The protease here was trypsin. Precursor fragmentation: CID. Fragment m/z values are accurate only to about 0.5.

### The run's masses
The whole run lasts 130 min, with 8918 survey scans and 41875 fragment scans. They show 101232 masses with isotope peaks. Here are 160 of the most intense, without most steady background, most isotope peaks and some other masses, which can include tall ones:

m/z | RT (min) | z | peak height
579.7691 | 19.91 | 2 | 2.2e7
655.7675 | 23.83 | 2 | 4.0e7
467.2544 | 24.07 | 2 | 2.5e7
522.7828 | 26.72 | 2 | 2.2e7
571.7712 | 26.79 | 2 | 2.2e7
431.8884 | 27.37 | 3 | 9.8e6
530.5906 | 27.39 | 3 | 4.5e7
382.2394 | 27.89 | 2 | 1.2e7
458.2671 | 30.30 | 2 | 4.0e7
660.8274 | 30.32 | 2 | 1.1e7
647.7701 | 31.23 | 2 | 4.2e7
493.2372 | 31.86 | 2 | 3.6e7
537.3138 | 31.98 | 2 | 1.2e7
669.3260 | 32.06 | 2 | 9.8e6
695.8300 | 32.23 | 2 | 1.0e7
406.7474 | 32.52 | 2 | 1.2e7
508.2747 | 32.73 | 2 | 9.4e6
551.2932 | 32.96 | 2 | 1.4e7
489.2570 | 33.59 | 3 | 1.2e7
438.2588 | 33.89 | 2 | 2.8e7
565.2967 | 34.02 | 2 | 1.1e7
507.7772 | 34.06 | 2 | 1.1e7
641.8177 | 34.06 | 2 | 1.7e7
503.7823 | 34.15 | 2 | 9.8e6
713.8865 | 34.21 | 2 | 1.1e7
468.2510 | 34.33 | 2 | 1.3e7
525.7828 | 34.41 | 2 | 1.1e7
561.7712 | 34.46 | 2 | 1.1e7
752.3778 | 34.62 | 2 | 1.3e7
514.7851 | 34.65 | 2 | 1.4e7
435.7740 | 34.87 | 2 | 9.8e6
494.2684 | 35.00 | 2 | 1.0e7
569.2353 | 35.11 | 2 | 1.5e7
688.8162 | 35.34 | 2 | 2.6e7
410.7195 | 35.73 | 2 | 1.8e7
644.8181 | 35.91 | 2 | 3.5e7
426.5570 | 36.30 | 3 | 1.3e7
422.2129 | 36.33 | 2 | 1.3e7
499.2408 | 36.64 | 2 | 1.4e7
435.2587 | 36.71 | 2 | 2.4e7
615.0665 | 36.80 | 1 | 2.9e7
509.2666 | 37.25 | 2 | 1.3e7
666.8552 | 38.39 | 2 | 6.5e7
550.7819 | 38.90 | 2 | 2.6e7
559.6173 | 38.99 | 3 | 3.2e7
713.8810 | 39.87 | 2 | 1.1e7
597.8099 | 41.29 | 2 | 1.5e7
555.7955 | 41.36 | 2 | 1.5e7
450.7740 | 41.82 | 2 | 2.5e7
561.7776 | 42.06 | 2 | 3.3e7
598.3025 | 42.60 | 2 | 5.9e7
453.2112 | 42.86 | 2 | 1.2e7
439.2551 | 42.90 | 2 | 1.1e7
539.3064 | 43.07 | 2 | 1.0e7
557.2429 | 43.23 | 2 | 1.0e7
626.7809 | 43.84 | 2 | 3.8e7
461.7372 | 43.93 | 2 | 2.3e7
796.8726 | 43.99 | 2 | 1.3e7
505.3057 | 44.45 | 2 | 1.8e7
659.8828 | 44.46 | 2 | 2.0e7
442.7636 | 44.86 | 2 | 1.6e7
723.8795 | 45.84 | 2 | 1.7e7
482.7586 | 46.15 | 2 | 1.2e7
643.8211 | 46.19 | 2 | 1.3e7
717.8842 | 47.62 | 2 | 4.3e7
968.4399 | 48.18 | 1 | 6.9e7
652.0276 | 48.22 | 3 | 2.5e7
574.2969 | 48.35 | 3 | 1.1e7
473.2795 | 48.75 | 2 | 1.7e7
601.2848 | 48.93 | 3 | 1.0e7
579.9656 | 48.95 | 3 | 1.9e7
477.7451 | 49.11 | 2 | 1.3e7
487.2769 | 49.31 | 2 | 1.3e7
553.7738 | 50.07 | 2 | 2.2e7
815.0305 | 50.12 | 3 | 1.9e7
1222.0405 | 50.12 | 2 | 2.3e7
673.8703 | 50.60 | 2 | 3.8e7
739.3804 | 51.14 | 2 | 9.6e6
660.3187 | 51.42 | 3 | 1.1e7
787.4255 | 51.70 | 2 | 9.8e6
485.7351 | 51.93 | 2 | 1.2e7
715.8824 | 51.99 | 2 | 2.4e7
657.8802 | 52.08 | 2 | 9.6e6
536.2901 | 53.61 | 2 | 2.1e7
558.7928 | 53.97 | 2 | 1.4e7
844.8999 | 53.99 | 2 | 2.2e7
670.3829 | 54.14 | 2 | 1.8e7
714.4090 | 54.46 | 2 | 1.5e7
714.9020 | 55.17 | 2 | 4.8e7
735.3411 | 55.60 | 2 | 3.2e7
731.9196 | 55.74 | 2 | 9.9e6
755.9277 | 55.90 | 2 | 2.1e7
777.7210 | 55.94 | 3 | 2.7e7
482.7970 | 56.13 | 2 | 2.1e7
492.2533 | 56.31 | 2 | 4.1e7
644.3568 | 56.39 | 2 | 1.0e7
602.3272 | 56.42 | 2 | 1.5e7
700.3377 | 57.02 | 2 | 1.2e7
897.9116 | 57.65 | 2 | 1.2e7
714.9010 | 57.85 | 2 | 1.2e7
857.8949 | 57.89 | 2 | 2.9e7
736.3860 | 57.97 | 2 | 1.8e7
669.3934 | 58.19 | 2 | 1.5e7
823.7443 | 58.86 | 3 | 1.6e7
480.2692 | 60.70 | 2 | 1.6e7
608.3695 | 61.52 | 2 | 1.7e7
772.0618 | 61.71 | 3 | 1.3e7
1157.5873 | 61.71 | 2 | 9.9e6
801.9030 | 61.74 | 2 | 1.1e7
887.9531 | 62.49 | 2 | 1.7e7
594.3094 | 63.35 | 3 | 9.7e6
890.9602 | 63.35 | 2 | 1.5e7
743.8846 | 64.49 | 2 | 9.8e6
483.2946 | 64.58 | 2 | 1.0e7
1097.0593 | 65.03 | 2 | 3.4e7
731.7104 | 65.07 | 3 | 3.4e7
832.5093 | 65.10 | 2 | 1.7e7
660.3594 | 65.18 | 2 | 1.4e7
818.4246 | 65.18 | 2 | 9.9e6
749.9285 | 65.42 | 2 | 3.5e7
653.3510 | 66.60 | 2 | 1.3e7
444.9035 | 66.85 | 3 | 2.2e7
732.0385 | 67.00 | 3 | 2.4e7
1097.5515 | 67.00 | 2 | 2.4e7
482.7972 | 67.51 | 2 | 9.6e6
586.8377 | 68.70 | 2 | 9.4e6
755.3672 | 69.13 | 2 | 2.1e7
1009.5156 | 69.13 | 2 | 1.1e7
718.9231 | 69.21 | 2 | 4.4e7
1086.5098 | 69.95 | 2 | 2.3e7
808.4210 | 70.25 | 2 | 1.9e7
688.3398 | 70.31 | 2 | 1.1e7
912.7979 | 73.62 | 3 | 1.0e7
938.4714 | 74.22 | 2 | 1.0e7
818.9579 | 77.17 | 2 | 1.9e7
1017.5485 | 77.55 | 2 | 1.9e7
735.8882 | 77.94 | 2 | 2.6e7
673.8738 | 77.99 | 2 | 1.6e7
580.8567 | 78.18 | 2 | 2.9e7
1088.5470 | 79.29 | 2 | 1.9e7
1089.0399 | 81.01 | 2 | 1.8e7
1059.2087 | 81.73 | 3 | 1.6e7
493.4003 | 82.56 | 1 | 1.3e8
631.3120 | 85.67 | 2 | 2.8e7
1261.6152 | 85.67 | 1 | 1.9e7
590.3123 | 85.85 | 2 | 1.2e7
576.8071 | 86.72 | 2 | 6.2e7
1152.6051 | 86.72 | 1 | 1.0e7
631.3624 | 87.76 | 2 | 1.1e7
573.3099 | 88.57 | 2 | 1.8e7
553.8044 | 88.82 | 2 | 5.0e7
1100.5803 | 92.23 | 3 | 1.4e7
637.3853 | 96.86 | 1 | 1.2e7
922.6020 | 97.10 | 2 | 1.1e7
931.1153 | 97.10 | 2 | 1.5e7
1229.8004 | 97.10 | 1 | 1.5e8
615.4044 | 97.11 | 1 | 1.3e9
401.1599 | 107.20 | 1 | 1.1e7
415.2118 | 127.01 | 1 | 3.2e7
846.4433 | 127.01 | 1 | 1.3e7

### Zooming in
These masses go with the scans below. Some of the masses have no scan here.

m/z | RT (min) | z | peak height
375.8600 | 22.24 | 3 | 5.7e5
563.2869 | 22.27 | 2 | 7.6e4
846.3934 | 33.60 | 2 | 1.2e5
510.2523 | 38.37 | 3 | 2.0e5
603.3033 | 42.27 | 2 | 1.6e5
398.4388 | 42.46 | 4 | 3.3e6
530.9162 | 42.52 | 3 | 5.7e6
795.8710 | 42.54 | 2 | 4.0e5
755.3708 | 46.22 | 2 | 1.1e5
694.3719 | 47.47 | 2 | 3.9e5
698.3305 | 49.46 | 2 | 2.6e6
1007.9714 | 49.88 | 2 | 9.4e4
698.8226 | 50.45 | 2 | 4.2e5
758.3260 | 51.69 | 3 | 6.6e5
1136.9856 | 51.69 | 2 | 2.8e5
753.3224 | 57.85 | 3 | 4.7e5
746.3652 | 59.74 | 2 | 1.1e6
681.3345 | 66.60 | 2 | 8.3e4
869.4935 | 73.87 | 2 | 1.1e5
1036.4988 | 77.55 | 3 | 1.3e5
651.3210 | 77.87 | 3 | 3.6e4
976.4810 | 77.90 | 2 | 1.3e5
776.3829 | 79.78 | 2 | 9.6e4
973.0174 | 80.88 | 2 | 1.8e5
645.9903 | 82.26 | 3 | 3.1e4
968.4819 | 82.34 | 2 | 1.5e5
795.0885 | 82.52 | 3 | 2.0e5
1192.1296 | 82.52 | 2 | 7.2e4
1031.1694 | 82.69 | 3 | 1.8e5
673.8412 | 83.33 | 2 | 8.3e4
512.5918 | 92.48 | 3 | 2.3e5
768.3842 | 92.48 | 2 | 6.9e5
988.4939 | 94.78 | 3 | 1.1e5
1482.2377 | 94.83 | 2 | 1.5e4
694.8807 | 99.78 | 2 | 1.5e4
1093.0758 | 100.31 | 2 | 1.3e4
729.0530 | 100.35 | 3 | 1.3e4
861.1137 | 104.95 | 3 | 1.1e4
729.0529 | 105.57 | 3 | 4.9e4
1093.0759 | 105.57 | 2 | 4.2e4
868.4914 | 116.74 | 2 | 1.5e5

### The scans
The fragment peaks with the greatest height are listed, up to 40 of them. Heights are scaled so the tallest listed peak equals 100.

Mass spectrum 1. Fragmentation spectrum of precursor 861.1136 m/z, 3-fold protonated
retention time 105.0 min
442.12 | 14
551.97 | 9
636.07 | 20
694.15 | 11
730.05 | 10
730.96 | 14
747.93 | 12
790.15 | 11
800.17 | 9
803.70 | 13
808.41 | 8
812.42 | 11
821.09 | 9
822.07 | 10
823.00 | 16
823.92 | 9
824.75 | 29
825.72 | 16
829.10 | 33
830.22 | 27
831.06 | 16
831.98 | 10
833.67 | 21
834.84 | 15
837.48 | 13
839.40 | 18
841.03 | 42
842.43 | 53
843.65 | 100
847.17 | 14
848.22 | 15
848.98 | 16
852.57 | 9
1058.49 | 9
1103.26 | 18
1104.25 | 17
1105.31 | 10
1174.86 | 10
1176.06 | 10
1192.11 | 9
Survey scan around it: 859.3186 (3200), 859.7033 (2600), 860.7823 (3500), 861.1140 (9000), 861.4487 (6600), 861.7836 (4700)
Fragment assignments: {"636.07": "y6", "848.22": "y8 +LV", "1103.26": "y11 +PSA", "1174.86": "b23^2"}
Best match: VTYVEDIAEGLESAPSALVGLFSGR isolated at M+1 (prob. 35%)

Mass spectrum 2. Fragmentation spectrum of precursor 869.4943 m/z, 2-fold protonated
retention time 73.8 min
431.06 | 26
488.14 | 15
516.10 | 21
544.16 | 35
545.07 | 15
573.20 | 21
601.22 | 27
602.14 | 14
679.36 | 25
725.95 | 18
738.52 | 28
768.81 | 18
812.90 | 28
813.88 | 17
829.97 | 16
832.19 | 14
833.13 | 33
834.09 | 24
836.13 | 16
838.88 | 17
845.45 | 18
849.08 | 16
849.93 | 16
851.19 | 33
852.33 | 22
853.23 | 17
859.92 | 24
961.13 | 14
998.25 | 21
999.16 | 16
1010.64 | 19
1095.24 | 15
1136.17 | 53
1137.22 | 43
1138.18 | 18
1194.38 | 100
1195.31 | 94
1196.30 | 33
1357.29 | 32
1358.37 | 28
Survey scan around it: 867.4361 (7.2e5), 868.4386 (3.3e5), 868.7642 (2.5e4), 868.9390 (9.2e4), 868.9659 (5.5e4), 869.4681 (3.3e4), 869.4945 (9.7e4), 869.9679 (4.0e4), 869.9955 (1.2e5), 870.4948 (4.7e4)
Fragment assignments: {"998.25": "y9", "1194.38": "y11 +PV", "1357.29": "y12 +Y", "679.36": "y12^2", "812.90": "y15^2 +PAV", "544.16": "b5", "516.10": "a5", "545.07": "b5 iso1", "999.16": "y9 iso1", "1195.31": "y11 iso1", "1358.37": "y12 iso1"}
Best match: IPAVYPVGPILELDNK (prob. 90%)

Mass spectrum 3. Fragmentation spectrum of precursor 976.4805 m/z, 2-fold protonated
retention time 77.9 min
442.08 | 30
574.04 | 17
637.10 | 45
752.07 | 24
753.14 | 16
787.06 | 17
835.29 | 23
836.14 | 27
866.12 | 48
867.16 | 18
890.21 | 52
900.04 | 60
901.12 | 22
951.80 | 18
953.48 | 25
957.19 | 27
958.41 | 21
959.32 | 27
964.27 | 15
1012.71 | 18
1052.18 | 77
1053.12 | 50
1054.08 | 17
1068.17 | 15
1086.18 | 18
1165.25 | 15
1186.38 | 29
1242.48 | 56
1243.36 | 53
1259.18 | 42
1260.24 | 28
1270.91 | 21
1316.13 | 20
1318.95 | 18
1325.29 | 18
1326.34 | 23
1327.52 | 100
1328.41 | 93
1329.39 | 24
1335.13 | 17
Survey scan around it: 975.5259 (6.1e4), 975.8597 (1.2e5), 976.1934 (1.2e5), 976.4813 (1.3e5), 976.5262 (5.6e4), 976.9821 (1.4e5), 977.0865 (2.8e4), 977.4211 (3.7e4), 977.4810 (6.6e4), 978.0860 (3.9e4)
Fragment assignments: {"637.10": "y5", "752.07": "y6 +D", "866.12": "y7 +N", "1052.18": "y9 +SV", "1165.25": "y10 +I", "1325.29": "y11 +C[Carbamidomethyl]", "787.06": "b7", "1086.18": "b10 +ISV", "574.04": "y10-18^2", "867.16": "y7 iso1", "1053.12": "y9 iso1"}
Best match: GVDEILC[Carbamidomethyl]ISVNDPFVM[Oxidation]K (prob. 90%)

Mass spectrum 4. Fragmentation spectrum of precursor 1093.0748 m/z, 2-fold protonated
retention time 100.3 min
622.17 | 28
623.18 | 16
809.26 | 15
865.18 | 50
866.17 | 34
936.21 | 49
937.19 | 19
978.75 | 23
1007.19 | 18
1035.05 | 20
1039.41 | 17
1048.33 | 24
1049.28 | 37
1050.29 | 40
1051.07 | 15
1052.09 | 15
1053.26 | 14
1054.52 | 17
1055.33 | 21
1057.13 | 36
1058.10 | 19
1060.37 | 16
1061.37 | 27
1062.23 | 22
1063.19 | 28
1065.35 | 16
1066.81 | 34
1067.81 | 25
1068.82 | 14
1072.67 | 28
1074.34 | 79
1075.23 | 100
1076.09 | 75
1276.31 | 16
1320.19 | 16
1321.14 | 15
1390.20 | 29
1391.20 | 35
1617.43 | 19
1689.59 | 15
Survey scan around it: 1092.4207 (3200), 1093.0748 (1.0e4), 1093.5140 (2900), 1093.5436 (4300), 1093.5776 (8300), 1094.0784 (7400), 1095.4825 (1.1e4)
Fragment assignments: {"622.17": "y5", "865.18": "y7 +GW", "936.21": "y8 +A", "1049.28": "y9 +L", "1276.31": "y11 +NL", "1617.43": "y14 +NIN", "809.26": "y14^2", "978.75": "y18^2", "1007.19": "y19^2 +G", "866.17": "y7 iso1", "937.19": "y8 iso1"}
Best match: DGGPVAANINNLLAGWTQVFK (prob. 85%)

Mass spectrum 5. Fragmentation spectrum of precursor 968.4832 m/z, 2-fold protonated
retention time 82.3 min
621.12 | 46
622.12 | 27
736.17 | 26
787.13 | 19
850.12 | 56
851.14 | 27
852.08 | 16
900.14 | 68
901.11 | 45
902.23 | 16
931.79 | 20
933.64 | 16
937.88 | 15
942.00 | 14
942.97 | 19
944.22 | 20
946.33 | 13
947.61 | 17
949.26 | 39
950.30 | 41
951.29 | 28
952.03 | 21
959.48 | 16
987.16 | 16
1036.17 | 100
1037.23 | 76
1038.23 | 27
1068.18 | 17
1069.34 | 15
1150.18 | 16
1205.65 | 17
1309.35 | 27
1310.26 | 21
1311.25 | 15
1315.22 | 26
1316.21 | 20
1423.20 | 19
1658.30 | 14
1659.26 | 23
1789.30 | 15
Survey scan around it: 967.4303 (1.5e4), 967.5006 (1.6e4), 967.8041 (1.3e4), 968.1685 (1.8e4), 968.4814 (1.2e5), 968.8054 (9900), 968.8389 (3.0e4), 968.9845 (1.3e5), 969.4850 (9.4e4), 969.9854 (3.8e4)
Against scan 3, the neutral mass is about 15.99 Da lighter. The peaks in common include that scan's b7. Shifted by that mass: that scan's y5 to 621.12, y6 to 736.17, y7 to 850.12, y9 to 1036.17, y11 to 1309.35.
Fragment assignments: {"621.12": "y5", "736.17": "y6 +D", "850.12": "y7 +N", "949.26": "y8 +V", "1036.17": "y9 +S", "1309.35": "y11 +C[Carbamidomethyl]I", "787.13": "b7", "900.14": "b8 +I", "987.16": "b9 +S", "1315.22": "b12 +VND", "1068.18": "b10-18", "959.48": "parent-18^2", "851.14": "y7 iso1", "901.11": "b8 iso1", "1037.23": "y9 iso1", "1310.26": "y11 iso1", "1316.21": "b12 iso1"}
Best match: GVDEILC[Carbamidomethyl]ISVNDPFVMK (prob. 99%)

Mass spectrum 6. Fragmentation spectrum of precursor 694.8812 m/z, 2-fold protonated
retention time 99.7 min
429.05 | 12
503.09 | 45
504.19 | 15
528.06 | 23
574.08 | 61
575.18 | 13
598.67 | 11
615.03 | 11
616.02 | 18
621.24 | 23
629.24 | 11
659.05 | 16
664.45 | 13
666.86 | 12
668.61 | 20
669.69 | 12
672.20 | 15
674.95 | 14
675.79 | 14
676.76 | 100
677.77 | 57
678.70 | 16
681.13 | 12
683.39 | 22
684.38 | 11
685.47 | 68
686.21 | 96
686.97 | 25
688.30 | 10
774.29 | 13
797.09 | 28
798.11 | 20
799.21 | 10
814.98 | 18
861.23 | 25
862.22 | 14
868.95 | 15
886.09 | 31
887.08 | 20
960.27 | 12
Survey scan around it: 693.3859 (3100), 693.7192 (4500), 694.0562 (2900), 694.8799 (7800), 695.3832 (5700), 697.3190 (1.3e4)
Fragment assignments: {"503.09": "y4", "574.08": "y5 +A", "774.29": "y7 +SI", "861.23": "y8 +S", "960.27": "y9 +V", "429.05": "b3 +[Acetyl]-SWL", "528.06": "b4 +V", "615.03": "b5 +S", "685.47": "parent-18^2", "504.19": "y4 iso1", "575.18": "y5 iso1", "862.22": "y8 iso1"}
Best match: [Acetyl]-SWLVSSIANTLR (prob. 99%)

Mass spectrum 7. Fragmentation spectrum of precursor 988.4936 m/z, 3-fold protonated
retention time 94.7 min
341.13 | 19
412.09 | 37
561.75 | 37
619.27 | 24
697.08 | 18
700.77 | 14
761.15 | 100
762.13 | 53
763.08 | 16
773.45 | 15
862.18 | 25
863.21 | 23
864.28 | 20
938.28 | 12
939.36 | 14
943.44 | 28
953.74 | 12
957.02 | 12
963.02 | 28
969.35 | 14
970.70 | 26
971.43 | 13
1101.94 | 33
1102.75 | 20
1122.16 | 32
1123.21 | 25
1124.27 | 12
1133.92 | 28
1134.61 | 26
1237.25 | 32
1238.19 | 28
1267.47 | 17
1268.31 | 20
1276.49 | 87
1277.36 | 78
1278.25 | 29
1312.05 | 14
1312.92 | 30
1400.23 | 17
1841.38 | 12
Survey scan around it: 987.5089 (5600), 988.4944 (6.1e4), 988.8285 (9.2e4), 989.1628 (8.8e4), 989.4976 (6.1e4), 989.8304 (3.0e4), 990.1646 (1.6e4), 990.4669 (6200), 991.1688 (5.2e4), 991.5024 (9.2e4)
Fragment assignments: {"761.15": "y7", "862.18": "y8 +T", "1122.16": "y10 +PY", "561.75": "y10^2", "1237.25": "y11 +D", "619.27": "y11^2", "1400.23": "y12 +Y", "700.77": "y12^2", "938.28": "y16^2", "1133.92": "y19^2 +PFF", "1276.49": "y22^2 +PST", "1312.05": "y23^2 +A", "341.13": "b3 +NLL", "412.09": "b4 +A", "697.08": "b7 +PST", "1101.94": "b19^2", "1267.47": "y22-18^2", "773.45": "b14-18^2", "762.13": "y7 iso1", "1123.21": "y10 iso1", "1238.19": "y11 iso1"}
Best match: NLLAPSTPFFFNTLYDPYTPGADFVR (prob. 90%)

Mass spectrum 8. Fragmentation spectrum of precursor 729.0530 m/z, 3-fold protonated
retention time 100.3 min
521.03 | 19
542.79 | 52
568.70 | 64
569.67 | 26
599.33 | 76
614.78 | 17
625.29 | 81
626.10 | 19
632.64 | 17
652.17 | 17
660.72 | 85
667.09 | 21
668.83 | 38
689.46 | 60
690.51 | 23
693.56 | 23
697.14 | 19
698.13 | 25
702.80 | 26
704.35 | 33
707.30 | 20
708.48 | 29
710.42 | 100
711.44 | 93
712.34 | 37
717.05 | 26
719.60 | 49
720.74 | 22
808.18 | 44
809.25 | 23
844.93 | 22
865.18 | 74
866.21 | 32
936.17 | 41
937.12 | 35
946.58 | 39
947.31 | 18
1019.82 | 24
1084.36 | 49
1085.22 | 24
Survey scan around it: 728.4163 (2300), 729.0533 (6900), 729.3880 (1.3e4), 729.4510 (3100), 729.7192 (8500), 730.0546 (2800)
Fragment assignments: {"521.03": "y4", "808.18": "y6 +WT", "865.18": "y7 +G", "936.17": "y8 +A", "844.93": "y15^2", "568.70": "b12^2", "625.29": "b13^2 +L", "660.72": "b14^2 +A", "689.46": "b15^2 +G", "946.58": "b19^2", "1019.82": "b20^2 +F", "866.21": "y7 iso1"}
Best match: DGGPVAANINNLLAGWTQVFK (prob. 90%)

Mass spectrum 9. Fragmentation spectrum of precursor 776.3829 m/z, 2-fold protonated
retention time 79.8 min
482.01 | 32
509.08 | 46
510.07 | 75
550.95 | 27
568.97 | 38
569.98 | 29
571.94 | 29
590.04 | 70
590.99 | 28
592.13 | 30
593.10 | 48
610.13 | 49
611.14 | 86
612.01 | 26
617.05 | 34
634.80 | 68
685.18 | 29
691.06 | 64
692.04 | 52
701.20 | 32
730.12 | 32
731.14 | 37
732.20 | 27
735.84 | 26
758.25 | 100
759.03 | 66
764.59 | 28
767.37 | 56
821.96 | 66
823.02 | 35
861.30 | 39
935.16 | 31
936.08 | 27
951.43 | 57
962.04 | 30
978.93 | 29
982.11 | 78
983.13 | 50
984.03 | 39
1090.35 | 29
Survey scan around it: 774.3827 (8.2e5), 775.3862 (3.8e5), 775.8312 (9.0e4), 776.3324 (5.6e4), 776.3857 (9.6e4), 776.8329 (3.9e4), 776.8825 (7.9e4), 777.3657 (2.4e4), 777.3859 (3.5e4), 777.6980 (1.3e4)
Fragment assignments: no assignments
Best match: no confident match

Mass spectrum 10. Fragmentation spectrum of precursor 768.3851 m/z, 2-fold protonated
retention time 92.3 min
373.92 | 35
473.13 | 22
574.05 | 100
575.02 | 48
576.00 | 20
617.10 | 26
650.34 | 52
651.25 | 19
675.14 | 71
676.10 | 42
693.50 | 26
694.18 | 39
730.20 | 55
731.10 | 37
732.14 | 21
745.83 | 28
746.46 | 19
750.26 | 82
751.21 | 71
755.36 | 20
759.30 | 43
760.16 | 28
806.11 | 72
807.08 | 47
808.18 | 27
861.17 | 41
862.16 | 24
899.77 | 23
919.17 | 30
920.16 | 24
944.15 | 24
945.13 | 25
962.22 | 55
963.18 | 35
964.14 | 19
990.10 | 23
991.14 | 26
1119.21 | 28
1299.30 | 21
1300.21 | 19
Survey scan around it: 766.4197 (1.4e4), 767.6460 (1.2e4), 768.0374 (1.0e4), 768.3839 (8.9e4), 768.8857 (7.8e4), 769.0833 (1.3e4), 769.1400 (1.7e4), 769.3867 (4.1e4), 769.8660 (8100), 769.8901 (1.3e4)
Fragment assignments: {"373.92": "y3 +HSM", "473.13": "y4 +V", "574.05": "y5 +T", "675.14": "y6 +T", "806.11": "y7 +M", "919.17": "y8 +L", "1119.21": "y10 +EA", "617.10": "b6", "730.20": "b7 +L", "861.17": "b8 +M", "962.22": "b9 +T", "650.34": "b12^2 +TVH", "759.30": "parent-18^2", "575.02": "y5 iso1", "807.08": "y7 iso1", "862.16": "b8 iso1", "963.18": "b9 iso1"}
Best match: FGIVEALMTTVHSM (prob. 99%)

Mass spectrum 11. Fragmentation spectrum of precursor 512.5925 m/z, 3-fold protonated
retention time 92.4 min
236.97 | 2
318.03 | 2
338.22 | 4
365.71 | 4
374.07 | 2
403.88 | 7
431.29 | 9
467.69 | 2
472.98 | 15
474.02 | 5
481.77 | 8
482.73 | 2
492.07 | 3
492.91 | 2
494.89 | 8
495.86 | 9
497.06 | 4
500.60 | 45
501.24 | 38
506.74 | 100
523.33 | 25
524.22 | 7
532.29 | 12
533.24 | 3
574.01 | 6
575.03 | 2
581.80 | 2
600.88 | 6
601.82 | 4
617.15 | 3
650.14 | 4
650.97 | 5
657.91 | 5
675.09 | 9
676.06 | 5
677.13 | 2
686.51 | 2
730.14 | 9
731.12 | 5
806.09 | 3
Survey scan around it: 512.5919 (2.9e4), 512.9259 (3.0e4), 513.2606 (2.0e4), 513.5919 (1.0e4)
Same neutral mass as scan 10, in a different charge state and at about the same time. Recurring here: scan 10's b6, b7, b12^2, y3, y4, y5, y6 and y7.
Fragment assignments: {"374.07": "y3 +HSM", "472.98": "y4 +V", "574.01": "y5 +T", "675.09": "y6 +T", "806.09": "y7 +M", "495.86": "y9^2 +AL", "318.03": "b3 +FGI", "617.15": "b6 +VEA", "730.14": "b7 +L", "365.71": "b7^2", "431.29": "b8^2 +M", "532.29": "b10^2 +TT", "581.80": "b11^2 +V", "650.14": "b12^2 +H", "523.33": "b10-18^2", "506.74": "parent-18^3", "474.02": "y4 iso1", "575.03": "y5 iso1", "731.12": "b7 iso1"}
Best match: FGIVEALMTTVHSM (prob. 99%)

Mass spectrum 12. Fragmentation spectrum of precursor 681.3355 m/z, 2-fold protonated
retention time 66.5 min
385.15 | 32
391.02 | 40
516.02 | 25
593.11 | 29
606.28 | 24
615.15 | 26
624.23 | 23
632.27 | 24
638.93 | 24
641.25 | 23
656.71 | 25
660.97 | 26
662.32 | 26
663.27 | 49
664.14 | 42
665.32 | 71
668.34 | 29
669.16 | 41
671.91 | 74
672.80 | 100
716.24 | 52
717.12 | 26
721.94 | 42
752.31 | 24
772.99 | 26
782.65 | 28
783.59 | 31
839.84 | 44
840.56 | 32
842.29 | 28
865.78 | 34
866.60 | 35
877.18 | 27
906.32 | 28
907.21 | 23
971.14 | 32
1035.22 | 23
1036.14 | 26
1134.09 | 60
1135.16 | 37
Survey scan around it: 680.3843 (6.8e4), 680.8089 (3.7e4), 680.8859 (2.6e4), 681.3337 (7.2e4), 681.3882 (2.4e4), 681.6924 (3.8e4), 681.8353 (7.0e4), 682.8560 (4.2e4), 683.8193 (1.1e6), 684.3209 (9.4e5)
Fragment assignments: {"391.02": "y3 +DEK", "593.11": "y5 +AM", "721.94": "y6 +E", "906.32": "y8 +AL", "1035.22": "y9 +E", "624.23": "y11^2 +IV", "752.31": "b7-17", "671.91": "parent-18^2"}
Best match: NIVEALEAMDEK (prob. 99%)

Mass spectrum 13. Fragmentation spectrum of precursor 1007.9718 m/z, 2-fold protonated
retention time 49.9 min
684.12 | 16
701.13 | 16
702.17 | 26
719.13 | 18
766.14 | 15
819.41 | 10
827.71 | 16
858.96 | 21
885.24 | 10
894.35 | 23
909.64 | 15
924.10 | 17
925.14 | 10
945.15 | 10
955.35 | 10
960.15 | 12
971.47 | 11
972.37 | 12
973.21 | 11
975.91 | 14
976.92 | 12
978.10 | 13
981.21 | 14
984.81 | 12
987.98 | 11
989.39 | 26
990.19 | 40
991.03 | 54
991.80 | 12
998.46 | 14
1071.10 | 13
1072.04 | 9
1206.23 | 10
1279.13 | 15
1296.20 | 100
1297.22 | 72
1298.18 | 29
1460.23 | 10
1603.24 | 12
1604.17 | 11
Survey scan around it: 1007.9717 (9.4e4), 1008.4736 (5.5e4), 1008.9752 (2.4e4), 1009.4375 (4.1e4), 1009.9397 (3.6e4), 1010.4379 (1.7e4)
Fragment assignments: {"766.14": "y8", "924.10": "y10 +GT", "1071.10": "y11 +F", "1296.20": "y13 +PQ", "1603.24": "y16 +GSY", "858.96": "y17^2 +L", "894.35": "y18^2 +A", "719.13": "b7", "701.13": "b7-18", "702.17": "b7-17", "925.14": "y10 iso1", "1072.04": "y11 iso1", "1297.22": "y13 iso1", "1604.17": "y16 iso1"}
Best match: INALGSYPQFGTSGSSDDAK (prob. 90%)

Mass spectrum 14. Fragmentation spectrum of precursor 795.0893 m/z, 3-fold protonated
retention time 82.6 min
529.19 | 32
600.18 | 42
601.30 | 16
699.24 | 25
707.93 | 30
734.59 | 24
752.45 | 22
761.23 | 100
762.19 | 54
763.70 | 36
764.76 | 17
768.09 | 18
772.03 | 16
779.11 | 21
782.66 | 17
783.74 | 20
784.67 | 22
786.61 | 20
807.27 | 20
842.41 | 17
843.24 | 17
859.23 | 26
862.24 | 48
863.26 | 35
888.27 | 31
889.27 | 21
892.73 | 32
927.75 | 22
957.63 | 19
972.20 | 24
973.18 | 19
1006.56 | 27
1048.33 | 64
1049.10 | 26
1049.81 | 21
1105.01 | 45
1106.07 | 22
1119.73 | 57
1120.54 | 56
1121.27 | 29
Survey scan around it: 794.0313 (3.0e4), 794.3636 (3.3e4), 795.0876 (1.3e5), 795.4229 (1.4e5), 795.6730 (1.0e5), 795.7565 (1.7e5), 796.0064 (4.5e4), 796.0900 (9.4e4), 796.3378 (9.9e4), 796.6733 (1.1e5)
Fragment assignments: {"529.19": "y4", "600.18": "y5 +A", "699.24": "y6 +V", "862.24": "y7 +Y", "807.27": "b7", "761.23": "b14^2", "892.73": "b16^2 +YV", "927.75": "b17^2 +A", "1048.33": "b19^2 +QL", "1105.01": "b20^2 +L", "752.45": "b14-18^2", "601.30": "y5 iso1"}
Best match: TYTQIAEETGLTNVYVAQLLR (prob. 90%)

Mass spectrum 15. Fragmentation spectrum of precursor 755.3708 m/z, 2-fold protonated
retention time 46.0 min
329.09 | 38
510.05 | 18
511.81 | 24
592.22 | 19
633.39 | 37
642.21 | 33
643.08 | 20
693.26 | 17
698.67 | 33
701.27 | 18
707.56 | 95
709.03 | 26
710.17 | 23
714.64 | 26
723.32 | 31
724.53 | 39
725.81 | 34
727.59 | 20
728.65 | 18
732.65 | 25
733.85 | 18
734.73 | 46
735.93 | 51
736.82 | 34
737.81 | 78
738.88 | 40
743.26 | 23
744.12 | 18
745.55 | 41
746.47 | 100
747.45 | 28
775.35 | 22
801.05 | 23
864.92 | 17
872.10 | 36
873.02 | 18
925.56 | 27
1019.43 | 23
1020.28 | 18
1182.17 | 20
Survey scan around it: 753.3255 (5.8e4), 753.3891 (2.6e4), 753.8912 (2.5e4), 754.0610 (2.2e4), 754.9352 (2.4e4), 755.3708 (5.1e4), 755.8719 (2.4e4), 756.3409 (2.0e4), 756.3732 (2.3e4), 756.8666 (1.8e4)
Fragment assignments: {"329.09": "y3 +PGR", "701.27": "y6 +EN[Deamidated]Q", "872.10": "y8 +NG", "1019.43": "y9 +F", "510.05": "y9^2", "642.21": "y11^2 +TY", "698.67": "y12^2 +L", "746.47": "parent-18^2", "873.02": "y8 iso1", "1020.28": "y9 iso1"}
Best match: ILTYFNGEN[Deamidated]QPGR (prob. 45%) / ILTYFN[Deamidated]GENQPGR (prob. 25%) / ILTYFNGENQ[Deamidated]PGR (prob. 25%)
These differ only in where the modification sits.

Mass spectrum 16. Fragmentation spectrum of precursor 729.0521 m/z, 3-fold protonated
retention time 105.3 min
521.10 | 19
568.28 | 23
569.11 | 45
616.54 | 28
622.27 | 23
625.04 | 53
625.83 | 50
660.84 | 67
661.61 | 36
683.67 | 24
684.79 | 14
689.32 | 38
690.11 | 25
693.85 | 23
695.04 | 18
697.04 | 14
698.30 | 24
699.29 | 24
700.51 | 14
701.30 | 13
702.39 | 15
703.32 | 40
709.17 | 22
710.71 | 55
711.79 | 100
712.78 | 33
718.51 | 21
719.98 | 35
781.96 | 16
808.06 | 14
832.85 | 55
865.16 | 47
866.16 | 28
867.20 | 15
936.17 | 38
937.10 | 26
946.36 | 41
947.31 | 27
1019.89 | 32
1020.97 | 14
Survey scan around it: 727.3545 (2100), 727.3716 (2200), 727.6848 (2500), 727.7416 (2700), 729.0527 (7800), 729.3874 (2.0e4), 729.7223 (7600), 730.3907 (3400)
Same precursor as scan 8, but 5 min later. The peaks in common include that scan's b12^2, b14^2, b15^2, b19^2 and b20^2.
Fragment assignments: {"622.27": "y5", "568.28": "b7", "569.11": "b12^2", "660.84": "b14^2 +LA", "689.32": "b15^2 +G", "832.85": "b17^2 +WT", "946.36": "b19^2 +QV", "1019.89": "b20^2 +F", "616.54": "b13-18^2"}
Best match: DGGPVAANINNLLAGWTQVFK (prob. 90%)

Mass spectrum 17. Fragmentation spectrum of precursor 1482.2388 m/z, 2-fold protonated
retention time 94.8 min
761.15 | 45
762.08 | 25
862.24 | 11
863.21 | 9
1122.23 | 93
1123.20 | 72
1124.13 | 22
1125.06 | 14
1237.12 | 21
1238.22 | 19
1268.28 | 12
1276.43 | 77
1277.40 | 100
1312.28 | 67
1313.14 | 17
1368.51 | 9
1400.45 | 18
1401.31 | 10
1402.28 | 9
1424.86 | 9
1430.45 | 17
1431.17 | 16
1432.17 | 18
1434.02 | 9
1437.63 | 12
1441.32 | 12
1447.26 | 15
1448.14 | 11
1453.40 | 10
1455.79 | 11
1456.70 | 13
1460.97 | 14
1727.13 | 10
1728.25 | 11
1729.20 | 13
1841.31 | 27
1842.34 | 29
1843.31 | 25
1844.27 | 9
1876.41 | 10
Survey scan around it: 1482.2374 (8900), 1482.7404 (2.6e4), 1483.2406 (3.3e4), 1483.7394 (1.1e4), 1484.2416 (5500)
Same neutral mass as scan 7, in a different charge state and at about the same time. The peaks in common include scan 7's y7, y8, y10, y12, y22^2 and y23^2.
Fragment assignments: {"761.15": "y7", "862.24": "y8 +T", "1122.23": "y10 +PY", "1400.45": "y12 +YD", "1276.43": "y22^2", "1312.28": "y23^2 +A", "1368.51": "y24^2 +L", "762.08": "y7 iso1", "1123.20": "y10 iso1", "1401.31": "y12 iso1"}
Best match: NLLAPSTPFFFNTLYDPYTPGADFVR (prob. 90%)

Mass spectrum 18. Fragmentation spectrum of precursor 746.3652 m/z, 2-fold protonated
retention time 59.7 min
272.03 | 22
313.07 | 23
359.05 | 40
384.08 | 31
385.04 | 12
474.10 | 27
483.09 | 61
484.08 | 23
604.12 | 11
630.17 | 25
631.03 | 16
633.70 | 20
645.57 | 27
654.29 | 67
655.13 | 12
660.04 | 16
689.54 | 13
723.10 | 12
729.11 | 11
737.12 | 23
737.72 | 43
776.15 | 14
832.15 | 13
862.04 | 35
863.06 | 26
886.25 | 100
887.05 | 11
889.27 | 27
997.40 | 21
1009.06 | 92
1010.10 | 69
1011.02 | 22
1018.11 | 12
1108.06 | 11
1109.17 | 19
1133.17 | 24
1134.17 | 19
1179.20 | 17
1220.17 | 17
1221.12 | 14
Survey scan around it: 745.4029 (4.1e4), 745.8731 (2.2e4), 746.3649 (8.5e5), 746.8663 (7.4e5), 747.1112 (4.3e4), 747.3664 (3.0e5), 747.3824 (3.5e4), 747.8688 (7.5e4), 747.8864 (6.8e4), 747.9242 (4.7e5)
Fragment assignments: {"272.03": "y2 +PR", "359.05": "y3 +S", "474.10": "y4 +D", "660.04": "y5 +W", "862.04": "y7 +DS", "1009.06": "y8 +F", "654.29": "y11^2 +QAV", "313.07": "b3 +AIQ", "384.08": "b4 +A", "483.09": "b5 +V", "630.17": "b6 +F", "832.15": "b8 +DS", "729.11": "y6-18", "737.12": "parent-18^2", "484.08": "b5 iso1", "1010.10": "y8 iso1"}
Best match: AIQAVFDSWDSPR (prob. 99%)

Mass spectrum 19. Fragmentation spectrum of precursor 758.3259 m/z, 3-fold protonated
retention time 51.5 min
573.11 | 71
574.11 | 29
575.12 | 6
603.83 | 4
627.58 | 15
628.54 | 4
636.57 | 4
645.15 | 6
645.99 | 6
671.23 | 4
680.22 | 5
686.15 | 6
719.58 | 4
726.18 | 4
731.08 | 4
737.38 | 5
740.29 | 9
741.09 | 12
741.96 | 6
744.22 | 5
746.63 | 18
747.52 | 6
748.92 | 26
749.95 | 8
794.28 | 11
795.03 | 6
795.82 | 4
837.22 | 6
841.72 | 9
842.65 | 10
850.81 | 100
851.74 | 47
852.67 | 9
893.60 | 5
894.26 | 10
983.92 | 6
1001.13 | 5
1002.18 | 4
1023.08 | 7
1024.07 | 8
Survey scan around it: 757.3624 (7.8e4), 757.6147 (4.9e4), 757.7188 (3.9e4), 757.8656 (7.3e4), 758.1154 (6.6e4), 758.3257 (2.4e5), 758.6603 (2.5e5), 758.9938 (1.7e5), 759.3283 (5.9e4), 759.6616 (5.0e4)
Fragment assignments: {"573.11": "y5", "737.38": "b12^2", "794.28": "b13^2 +N", "850.81": "b14^2 +I", "574.11": "y5 iso1"}
Best match: EC[Carbamidomethyl]QC[Carbamidomethyl]FAM[Oxidation]ESISNNIPSVDR (prob. 60%)

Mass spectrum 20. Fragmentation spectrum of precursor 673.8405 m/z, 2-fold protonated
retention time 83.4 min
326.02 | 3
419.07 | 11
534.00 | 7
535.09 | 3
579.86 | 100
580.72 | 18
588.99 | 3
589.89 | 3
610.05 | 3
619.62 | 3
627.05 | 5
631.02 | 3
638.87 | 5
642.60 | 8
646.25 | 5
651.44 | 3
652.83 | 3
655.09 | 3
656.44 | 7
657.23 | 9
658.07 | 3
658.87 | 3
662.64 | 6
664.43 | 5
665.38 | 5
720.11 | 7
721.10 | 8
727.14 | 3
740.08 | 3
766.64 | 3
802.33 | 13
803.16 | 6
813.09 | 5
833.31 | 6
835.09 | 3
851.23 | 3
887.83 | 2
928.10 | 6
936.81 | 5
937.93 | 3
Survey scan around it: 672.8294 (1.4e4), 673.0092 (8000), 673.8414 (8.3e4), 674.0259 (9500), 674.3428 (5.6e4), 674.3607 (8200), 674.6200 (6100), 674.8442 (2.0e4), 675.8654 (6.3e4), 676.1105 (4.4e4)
Fragment assignments: {"419.07": "y3 +PFR", "534.00": "y4 +D", "720.11": "y5 +W", "833.31": "y6 +L", "579.86": "y9^2 +PLD", "627.05": "b6", "813.09": "b7 +W", "928.10": "b8 +D", "535.09": "y4 iso1"}
Best match: TSPLDLWDPFR (prob. 98%)

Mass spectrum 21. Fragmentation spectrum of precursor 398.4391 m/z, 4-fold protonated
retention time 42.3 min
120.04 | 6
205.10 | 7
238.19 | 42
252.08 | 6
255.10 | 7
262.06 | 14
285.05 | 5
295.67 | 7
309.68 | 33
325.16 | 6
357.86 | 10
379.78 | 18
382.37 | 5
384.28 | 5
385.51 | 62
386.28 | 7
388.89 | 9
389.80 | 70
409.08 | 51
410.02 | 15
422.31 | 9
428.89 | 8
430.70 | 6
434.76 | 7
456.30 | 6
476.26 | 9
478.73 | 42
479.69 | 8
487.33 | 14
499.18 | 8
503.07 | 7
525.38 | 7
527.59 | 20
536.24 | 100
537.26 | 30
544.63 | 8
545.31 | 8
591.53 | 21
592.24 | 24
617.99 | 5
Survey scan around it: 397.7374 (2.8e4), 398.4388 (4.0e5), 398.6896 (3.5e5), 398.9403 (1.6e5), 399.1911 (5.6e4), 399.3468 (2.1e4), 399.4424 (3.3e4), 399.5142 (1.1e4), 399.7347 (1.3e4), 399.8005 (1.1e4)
Fragment assignments: {"262.06": "y2 +DK", "409.08": "y3 +F", "205.10": "y3^2", "487.33": "y8^2", "544.63": "y9^2 +D", "285.05": "b2 +FH", "503.07": "b4 +AF", "252.08": "b4^2", "309.68": "b5^2 +D", "434.76": "b7^2 +LH", "499.18": "b8^2 +E", "527.59": "b9^2 +G", "592.24": "b10^2 +Q", "410.02": "y3 iso1"}
Best match: FHAFDLHEGQFDK (prob. 99%)

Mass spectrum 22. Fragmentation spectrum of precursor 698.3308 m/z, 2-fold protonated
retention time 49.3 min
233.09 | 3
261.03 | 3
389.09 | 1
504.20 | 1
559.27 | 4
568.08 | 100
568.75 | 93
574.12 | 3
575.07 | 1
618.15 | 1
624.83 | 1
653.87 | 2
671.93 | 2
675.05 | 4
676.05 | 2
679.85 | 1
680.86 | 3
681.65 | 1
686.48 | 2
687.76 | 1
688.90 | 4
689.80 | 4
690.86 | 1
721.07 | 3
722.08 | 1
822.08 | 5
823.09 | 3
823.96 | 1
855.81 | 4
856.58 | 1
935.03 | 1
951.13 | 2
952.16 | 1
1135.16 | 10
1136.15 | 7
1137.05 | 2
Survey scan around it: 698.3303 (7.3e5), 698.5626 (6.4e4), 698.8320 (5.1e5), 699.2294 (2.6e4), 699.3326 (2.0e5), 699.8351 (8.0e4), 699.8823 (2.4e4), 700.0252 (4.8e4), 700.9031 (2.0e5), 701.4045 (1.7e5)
Fragment assignments: {"675.05": "y6", "822.08": "y7 +F", "1135.16": "y10 +PSE", "568.08": "y10^2", "261.03": "b2 +FL", "574.12": "b5 +PSE", "721.07": "b6 +F", "575.07": "b5 iso1", "676.05": "y6 iso1", "722.08": "b6 iso1", "823.09": "y7 iso1", "1136.15": "y10 iso1"}
Best match: FLPSEFGNDVDR (prob. 99%)

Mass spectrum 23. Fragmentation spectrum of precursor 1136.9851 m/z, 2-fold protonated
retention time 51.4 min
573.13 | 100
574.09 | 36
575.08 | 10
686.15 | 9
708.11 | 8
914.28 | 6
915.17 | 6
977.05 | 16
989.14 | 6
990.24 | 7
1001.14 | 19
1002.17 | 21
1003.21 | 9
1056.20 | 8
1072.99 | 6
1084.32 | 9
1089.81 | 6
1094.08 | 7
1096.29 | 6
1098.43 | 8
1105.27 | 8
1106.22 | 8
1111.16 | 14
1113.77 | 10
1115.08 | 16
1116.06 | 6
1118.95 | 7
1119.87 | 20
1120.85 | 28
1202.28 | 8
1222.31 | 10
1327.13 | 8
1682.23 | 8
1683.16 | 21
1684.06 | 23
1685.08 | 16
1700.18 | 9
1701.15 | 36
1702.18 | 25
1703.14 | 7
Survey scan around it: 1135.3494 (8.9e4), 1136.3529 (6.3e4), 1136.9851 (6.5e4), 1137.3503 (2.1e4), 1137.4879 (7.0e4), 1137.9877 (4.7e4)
Fragment assignments: {"573.13": "y5", "686.15": "y6 +I", "914.28": "y8 +NN", "1001.14": "y9 +S", "1096.29": "y10-18", "708.11": "b5-17", "574.09": "y5 iso1"}
Best match: EC[Carbamidomethyl]QC[Carbamidomethyl]FAM[Oxidation]ESISNNIPSVDR (prob. 90%)

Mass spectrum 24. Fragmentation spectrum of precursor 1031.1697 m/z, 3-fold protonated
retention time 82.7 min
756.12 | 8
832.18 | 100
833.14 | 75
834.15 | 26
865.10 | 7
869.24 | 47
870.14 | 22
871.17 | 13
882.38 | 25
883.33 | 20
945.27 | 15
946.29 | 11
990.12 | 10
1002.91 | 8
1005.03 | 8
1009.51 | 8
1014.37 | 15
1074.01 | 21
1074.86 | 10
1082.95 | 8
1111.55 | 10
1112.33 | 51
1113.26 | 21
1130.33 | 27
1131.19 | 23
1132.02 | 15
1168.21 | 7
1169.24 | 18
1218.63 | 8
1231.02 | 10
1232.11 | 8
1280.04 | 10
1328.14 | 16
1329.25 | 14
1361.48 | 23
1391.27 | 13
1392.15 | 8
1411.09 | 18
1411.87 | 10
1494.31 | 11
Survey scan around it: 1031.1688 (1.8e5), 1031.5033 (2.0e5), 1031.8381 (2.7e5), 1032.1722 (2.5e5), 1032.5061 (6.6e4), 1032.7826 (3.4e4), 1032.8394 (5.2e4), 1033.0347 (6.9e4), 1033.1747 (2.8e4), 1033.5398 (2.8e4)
Fragment assignments: {"832.18": "y7", "945.27": "y8 +L", "882.38": "y15^2", "1112.33": "y19^2", "1168.21": "y20^2 +I", "756.12": "b7", "869.24": "b8 +I", "1074.01": "b19^2", "1130.33": "b20^2 +L", "1361.48": "b24^2", "870.14": "b8 iso1", "946.29": "y8 iso1"}
Best match: LEEGDLVIC[Carbamidomethyl]PAMPVAEYC[Carbamidomethyl]VLPSNYVPR (prob. 60%)

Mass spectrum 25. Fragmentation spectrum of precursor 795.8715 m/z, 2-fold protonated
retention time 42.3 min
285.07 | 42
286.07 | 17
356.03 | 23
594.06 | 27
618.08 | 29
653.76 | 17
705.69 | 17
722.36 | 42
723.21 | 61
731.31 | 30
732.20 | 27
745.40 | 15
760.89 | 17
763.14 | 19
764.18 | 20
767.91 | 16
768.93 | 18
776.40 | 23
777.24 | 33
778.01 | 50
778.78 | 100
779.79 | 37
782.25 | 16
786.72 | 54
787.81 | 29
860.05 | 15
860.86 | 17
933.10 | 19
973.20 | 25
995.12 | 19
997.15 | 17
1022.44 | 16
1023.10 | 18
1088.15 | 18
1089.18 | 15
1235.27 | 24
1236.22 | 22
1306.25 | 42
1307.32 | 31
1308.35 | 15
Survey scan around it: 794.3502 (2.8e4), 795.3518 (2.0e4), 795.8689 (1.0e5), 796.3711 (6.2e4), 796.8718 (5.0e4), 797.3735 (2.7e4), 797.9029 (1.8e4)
Fragment assignments: {"594.06": "y5", "723.21": "y6 +E", "860.05": "y7 +H", "973.20": "y8 +L", "1088.15": "y9 +D", "1235.27": "y10 +F", "1306.25": "y11 +A", "653.76": "y11^2", "722.36": "y12^2 +H", "285.07": "b2 +FH", "356.03": "b3 +A", "618.08": "b5 +FD", "731.31": "b6 +L", "997.15": "b8 +HE", "786.72": "parent-18^2", "1089.18": "y9 iso1", "1236.22": "y10 iso1", "1307.32": "y11 iso1"}
Best match: FHAFDLHEGQFDK (prob. 99%)

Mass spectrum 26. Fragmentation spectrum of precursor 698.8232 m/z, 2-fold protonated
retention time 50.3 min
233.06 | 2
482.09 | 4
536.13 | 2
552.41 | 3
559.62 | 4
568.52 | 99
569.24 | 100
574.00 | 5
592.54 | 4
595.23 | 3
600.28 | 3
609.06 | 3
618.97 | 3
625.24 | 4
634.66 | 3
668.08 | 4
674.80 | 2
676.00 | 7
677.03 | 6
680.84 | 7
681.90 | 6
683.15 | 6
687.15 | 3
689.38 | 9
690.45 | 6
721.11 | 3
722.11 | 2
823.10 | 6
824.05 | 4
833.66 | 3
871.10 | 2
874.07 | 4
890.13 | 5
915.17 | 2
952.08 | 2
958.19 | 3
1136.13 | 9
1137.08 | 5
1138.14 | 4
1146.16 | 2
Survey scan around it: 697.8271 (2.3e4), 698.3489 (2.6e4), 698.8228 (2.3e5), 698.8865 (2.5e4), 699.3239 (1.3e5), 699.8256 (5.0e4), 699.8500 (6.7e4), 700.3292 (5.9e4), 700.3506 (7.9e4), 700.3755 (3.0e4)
Fragment assignments: {"618.97": "y5", "676.00": "y6 +G", "823.10": "y7 +F", "952.08": "y8 +E", "1136.13": "y10 +PS", "569.24": "y10^2", "625.24": "y11^2 +L", "574.00": "b5", "721.11": "b6 +F", "233.06": "a2", "689.38": "parent-18^2", "824.05": "y7 iso1", "1137.08": "y10 iso1"}
Best match: FLPSEFGN[Deamidated]DVDR (prob. 90%)

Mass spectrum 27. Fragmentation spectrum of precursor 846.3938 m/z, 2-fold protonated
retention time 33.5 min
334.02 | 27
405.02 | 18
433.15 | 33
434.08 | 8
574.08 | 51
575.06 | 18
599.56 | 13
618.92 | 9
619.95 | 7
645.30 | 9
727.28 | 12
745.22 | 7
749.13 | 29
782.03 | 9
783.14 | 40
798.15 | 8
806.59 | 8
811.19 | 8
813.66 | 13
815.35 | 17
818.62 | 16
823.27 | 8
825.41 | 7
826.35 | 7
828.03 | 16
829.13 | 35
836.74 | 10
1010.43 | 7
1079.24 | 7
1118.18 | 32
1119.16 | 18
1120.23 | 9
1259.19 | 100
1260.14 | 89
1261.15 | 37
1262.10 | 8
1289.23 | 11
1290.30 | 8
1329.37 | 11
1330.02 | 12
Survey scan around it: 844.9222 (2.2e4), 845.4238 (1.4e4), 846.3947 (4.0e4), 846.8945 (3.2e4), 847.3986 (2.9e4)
Fragment assignments: no assignments
Best match: unidentified

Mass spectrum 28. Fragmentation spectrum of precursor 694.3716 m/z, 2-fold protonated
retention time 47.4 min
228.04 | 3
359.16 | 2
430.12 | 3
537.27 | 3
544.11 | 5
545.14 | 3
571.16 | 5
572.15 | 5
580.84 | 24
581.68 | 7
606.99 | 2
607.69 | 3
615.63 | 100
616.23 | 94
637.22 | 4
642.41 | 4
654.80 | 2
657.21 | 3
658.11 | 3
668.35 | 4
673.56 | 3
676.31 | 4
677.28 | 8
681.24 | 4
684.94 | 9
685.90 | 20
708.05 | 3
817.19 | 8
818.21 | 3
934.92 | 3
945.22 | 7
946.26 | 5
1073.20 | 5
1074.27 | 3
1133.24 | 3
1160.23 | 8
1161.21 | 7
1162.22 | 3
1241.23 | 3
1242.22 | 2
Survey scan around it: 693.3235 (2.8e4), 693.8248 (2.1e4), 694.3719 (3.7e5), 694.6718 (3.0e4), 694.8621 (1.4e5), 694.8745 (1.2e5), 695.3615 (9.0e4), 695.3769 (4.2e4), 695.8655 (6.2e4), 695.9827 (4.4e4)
Fragment assignments: {"359.16": "y3 +LVK", "430.12": "y4 +A", "544.11": "y5 +N", "657.21": "y6 +L", "817.19": "y7 +C[Carbamidomethyl]", "945.22": "y8 +Q", "1073.20": "y9 +Q", "537.27": "y9^2", "1160.23": "y10 +S", "580.84": "y10^2", "637.22": "y11^2 +L", "571.16": "b5", "1241.23": "b11", "684.94": "parent-18^2", "818.21": "y7 iso1", "946.26": "y8 iso1", "1074.27": "y9 iso1", "1242.22": "b11 iso1"}
Best match: NLSQQC[Carbamidomethyl]LNALVK (prob. 99%)

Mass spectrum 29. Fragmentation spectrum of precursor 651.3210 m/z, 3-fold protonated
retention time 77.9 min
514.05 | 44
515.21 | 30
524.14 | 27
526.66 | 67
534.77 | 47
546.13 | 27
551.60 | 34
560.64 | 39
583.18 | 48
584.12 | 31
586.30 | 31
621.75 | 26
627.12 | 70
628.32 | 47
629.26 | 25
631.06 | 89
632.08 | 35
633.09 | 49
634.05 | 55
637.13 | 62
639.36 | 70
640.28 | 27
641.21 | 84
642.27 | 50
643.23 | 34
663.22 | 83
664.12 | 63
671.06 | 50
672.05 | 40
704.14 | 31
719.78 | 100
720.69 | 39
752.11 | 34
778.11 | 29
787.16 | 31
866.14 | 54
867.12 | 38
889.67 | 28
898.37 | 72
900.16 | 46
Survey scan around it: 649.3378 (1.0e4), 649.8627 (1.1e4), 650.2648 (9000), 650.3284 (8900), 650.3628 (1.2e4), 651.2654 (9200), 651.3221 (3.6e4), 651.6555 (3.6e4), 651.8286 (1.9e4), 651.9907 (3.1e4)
The same neutral mass as scan 3, at another charge and at about the same time. Shared peaks include scan 3's b7, y5, y6 and y7.
Fragment assignments: {"637.13": "y5", "752.11": "y6 +D", "866.14": "y7 +N", "526.66": "y9^2 +SV", "583.18": "y10^2 +I", "663.22": "y11^2 +C[Carbamidomethyl]", "719.78": "y12^2 +L", "898.37": "y15^2 +DEI", "514.05": "b5", "627.12": "b6 +L", "787.16": "b7 +C[Carbamidomethyl]", "867.12": "y7 iso1"}
Best match: GVDEILC[Carbamidomethyl]ISVNDPFVM[Oxidation]K (prob. 99%)

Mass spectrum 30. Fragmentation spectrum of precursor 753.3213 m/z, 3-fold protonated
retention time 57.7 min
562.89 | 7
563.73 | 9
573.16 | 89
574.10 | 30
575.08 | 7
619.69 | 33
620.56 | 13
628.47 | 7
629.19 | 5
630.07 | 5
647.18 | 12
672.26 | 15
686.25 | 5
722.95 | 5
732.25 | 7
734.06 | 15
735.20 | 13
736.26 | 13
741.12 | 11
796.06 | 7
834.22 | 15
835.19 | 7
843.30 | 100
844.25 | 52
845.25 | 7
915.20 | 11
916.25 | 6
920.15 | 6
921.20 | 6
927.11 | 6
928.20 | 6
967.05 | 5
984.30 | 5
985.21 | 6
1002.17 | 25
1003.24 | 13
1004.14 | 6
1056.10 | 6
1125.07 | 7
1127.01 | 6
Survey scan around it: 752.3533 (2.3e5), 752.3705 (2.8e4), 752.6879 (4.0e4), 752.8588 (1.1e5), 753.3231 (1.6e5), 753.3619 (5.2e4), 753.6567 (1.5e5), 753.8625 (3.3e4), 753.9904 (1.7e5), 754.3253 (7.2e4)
Fragment assignments: {"573.16": "y5", "686.25": "y6 +I", "915.20": "y8 +N[Deamidated]N", "1002.17": "y9 +S", "796.06": "b6", "927.11": "b7 +M", "1056.10": "b8 +E", "672.26": "b11^2 +SIS", "843.30": "b14^2 +N[Deamidated]NI", "619.69": "b10-18^2", "834.22": "b14-18^2", "574.10": "y5 iso1", "916.25": "y8 iso1", "1003.24": "y9 iso1"}
Best match: EC[Carbamidomethyl]QC[Carbamidomethyl]FAMESISN[Deamidated]NIPSVDR (prob. 60%) / EC[Carbamidomethyl]QC[Carbamidomethyl]FAMESISNN[Deamidated]IPSVDR (prob. 35%)
These differ only in where the modification sits.

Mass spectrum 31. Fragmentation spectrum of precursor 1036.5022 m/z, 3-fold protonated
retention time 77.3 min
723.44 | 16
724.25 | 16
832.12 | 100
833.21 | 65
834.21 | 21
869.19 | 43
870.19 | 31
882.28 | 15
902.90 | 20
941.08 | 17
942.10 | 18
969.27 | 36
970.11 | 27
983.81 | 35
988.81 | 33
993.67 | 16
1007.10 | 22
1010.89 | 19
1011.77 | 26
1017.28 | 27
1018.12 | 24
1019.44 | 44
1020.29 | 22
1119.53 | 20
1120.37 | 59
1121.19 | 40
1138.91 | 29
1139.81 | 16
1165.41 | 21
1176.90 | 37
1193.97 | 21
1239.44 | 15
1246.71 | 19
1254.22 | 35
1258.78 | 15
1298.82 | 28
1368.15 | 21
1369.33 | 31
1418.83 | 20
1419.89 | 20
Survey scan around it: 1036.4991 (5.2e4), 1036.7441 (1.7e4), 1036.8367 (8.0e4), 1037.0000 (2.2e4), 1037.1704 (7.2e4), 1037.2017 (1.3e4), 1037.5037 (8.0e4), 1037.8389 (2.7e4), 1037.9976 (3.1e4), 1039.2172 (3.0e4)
Fragment assignments: {"832.12": "y7", "882.28": "y15^2", "1120.37": "y19^2", "1176.90": "y20^2 +I", "869.19": "b8", "1138.91": "b20^2", "1369.33": "b24^2", "1418.83": "b25^2 +V", "833.21": "y7 iso1"}
Best match: LEEGDLVIC[Carbamidomethyl]PAM[Oxidation]PVAEYC[Carbamidomethyl]VLPSNYVPR (prob. 60%)

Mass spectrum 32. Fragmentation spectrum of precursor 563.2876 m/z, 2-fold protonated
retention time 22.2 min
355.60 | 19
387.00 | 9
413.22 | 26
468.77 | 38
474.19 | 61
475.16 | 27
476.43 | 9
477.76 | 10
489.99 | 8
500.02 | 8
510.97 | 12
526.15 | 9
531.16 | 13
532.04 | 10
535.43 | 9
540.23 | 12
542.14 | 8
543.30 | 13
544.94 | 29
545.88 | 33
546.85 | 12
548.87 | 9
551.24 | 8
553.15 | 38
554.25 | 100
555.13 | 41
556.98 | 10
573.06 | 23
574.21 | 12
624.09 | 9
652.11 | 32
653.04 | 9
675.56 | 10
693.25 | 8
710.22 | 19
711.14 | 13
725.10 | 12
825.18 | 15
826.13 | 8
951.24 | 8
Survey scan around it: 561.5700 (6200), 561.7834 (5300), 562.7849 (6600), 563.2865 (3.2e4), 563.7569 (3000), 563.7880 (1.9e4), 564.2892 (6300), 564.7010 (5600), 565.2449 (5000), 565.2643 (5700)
Fragment assignments: {"387.00": "y3 +VIR", "474.19": "y4 +S", "573.06": "y5 +V", "710.22": "y6 +H", "355.60": "y6^2", "825.18": "y7 +D", "413.22": "y7^2", "477.76": "y8^2 +E", "553.15": "b5", "652.11": "b6 +V", "951.24": "b9 +SVI", "693.25": "y6-17", "468.77": "y8-18^2", "554.25": "parent-18^2", "653.04": "b6 iso1", "826.13": "y7 iso1"}
Best match: GNEDHVSVIR (prob. 99%)

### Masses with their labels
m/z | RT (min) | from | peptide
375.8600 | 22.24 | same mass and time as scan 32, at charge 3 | GNEDHVSVIR
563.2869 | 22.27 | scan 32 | GNEDHVSVIR
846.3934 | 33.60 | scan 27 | unknown
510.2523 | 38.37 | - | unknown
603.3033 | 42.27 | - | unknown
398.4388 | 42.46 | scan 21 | FHAFDLHEGQFDK
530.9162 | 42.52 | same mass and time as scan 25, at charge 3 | FHAFDLHEGQFDK
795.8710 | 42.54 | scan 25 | FHAFDLHEGQFDK
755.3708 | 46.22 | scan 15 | ILTYFNGEN[Deamidated]QPGR (site uncertain)
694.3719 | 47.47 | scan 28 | NLSQQC[Carbamidomethyl]LNALVK
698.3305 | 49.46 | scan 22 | FLPSEFGNDVDR
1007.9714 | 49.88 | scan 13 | INALGSYPQFGTSGSSDDAK
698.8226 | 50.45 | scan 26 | FLPSEFGN[Deamidated]DVDR
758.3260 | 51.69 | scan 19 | EC[Carbamidomethyl]QC[Carbamidomethyl]FAM[Oxidation]ESISNNIPSVDR (uncertain)
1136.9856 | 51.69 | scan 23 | EC[Carbamidomethyl]QC[Carbamidomethyl]FAM[Oxidation]ESISNNIPSVDR
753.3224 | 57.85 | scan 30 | EC[Carbamidomethyl]QC[Carbamidomethyl]FAMESISN[Deamidated]NIPSVDR (site uncertain)
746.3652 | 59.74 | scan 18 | AIQAVFDSWDSPR
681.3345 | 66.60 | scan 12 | NIVEALEAMDEK
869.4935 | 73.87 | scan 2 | IPAVYPVGPILELDNK
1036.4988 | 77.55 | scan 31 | LEEGDLVIC[Carbamidomethyl]PAM[Oxidation]PVAEYC[Carbamidomethyl]VLPSNYVPR (uncertain)
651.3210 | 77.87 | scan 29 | GVDEILC[Carbamidomethyl]ISVNDPFVM[Oxidation]K
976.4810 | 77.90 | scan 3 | GVDEILC[Carbamidomethyl]ISVNDPFVM[Oxidation]K
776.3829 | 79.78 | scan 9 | unknown
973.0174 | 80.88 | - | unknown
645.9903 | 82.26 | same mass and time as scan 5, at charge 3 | GVDEILC[Carbamidomethyl]ISVNDPFVMK
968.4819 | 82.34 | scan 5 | GVDEILC[Carbamidomethyl]ISVNDPFVMK
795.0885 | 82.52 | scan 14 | TYTQIAEETGLTNVYVAQLLR
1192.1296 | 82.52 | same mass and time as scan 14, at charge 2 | TYTQIAEETGLTNVYVAQLLR
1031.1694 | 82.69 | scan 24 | LEEGDLVIC[Carbamidomethyl]PAMPVAEYC[Carbamidomethyl]VLPSNYVPR (uncertain)
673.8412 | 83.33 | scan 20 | TSPLDLWDPFR
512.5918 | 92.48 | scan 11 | FGIVEALMTTVHSM
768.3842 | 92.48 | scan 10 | FGIVEALMTTVHSM
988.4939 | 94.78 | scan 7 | NLLAPSTPFFFNTLYDPYTPGADFVR
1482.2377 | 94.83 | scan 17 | NLLAPSTPFFFNTLYDPYTPGADFVR
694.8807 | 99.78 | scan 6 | [Acetyl]-SWLVSSIANTLR
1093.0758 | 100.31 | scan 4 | DGGPVAANINNLLAGWTQVFK
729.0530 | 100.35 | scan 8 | DGGPVAANINNLLAGWTQVFK
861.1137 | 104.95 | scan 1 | VTYVEDIAEGLESAPSALVGLFSGR isolated at M+1 (only a guess)
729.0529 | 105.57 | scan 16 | DGGPVAANINNLLAGWTQVFK
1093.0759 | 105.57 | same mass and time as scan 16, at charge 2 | DGGPVAANINNLLAGWTQVFK
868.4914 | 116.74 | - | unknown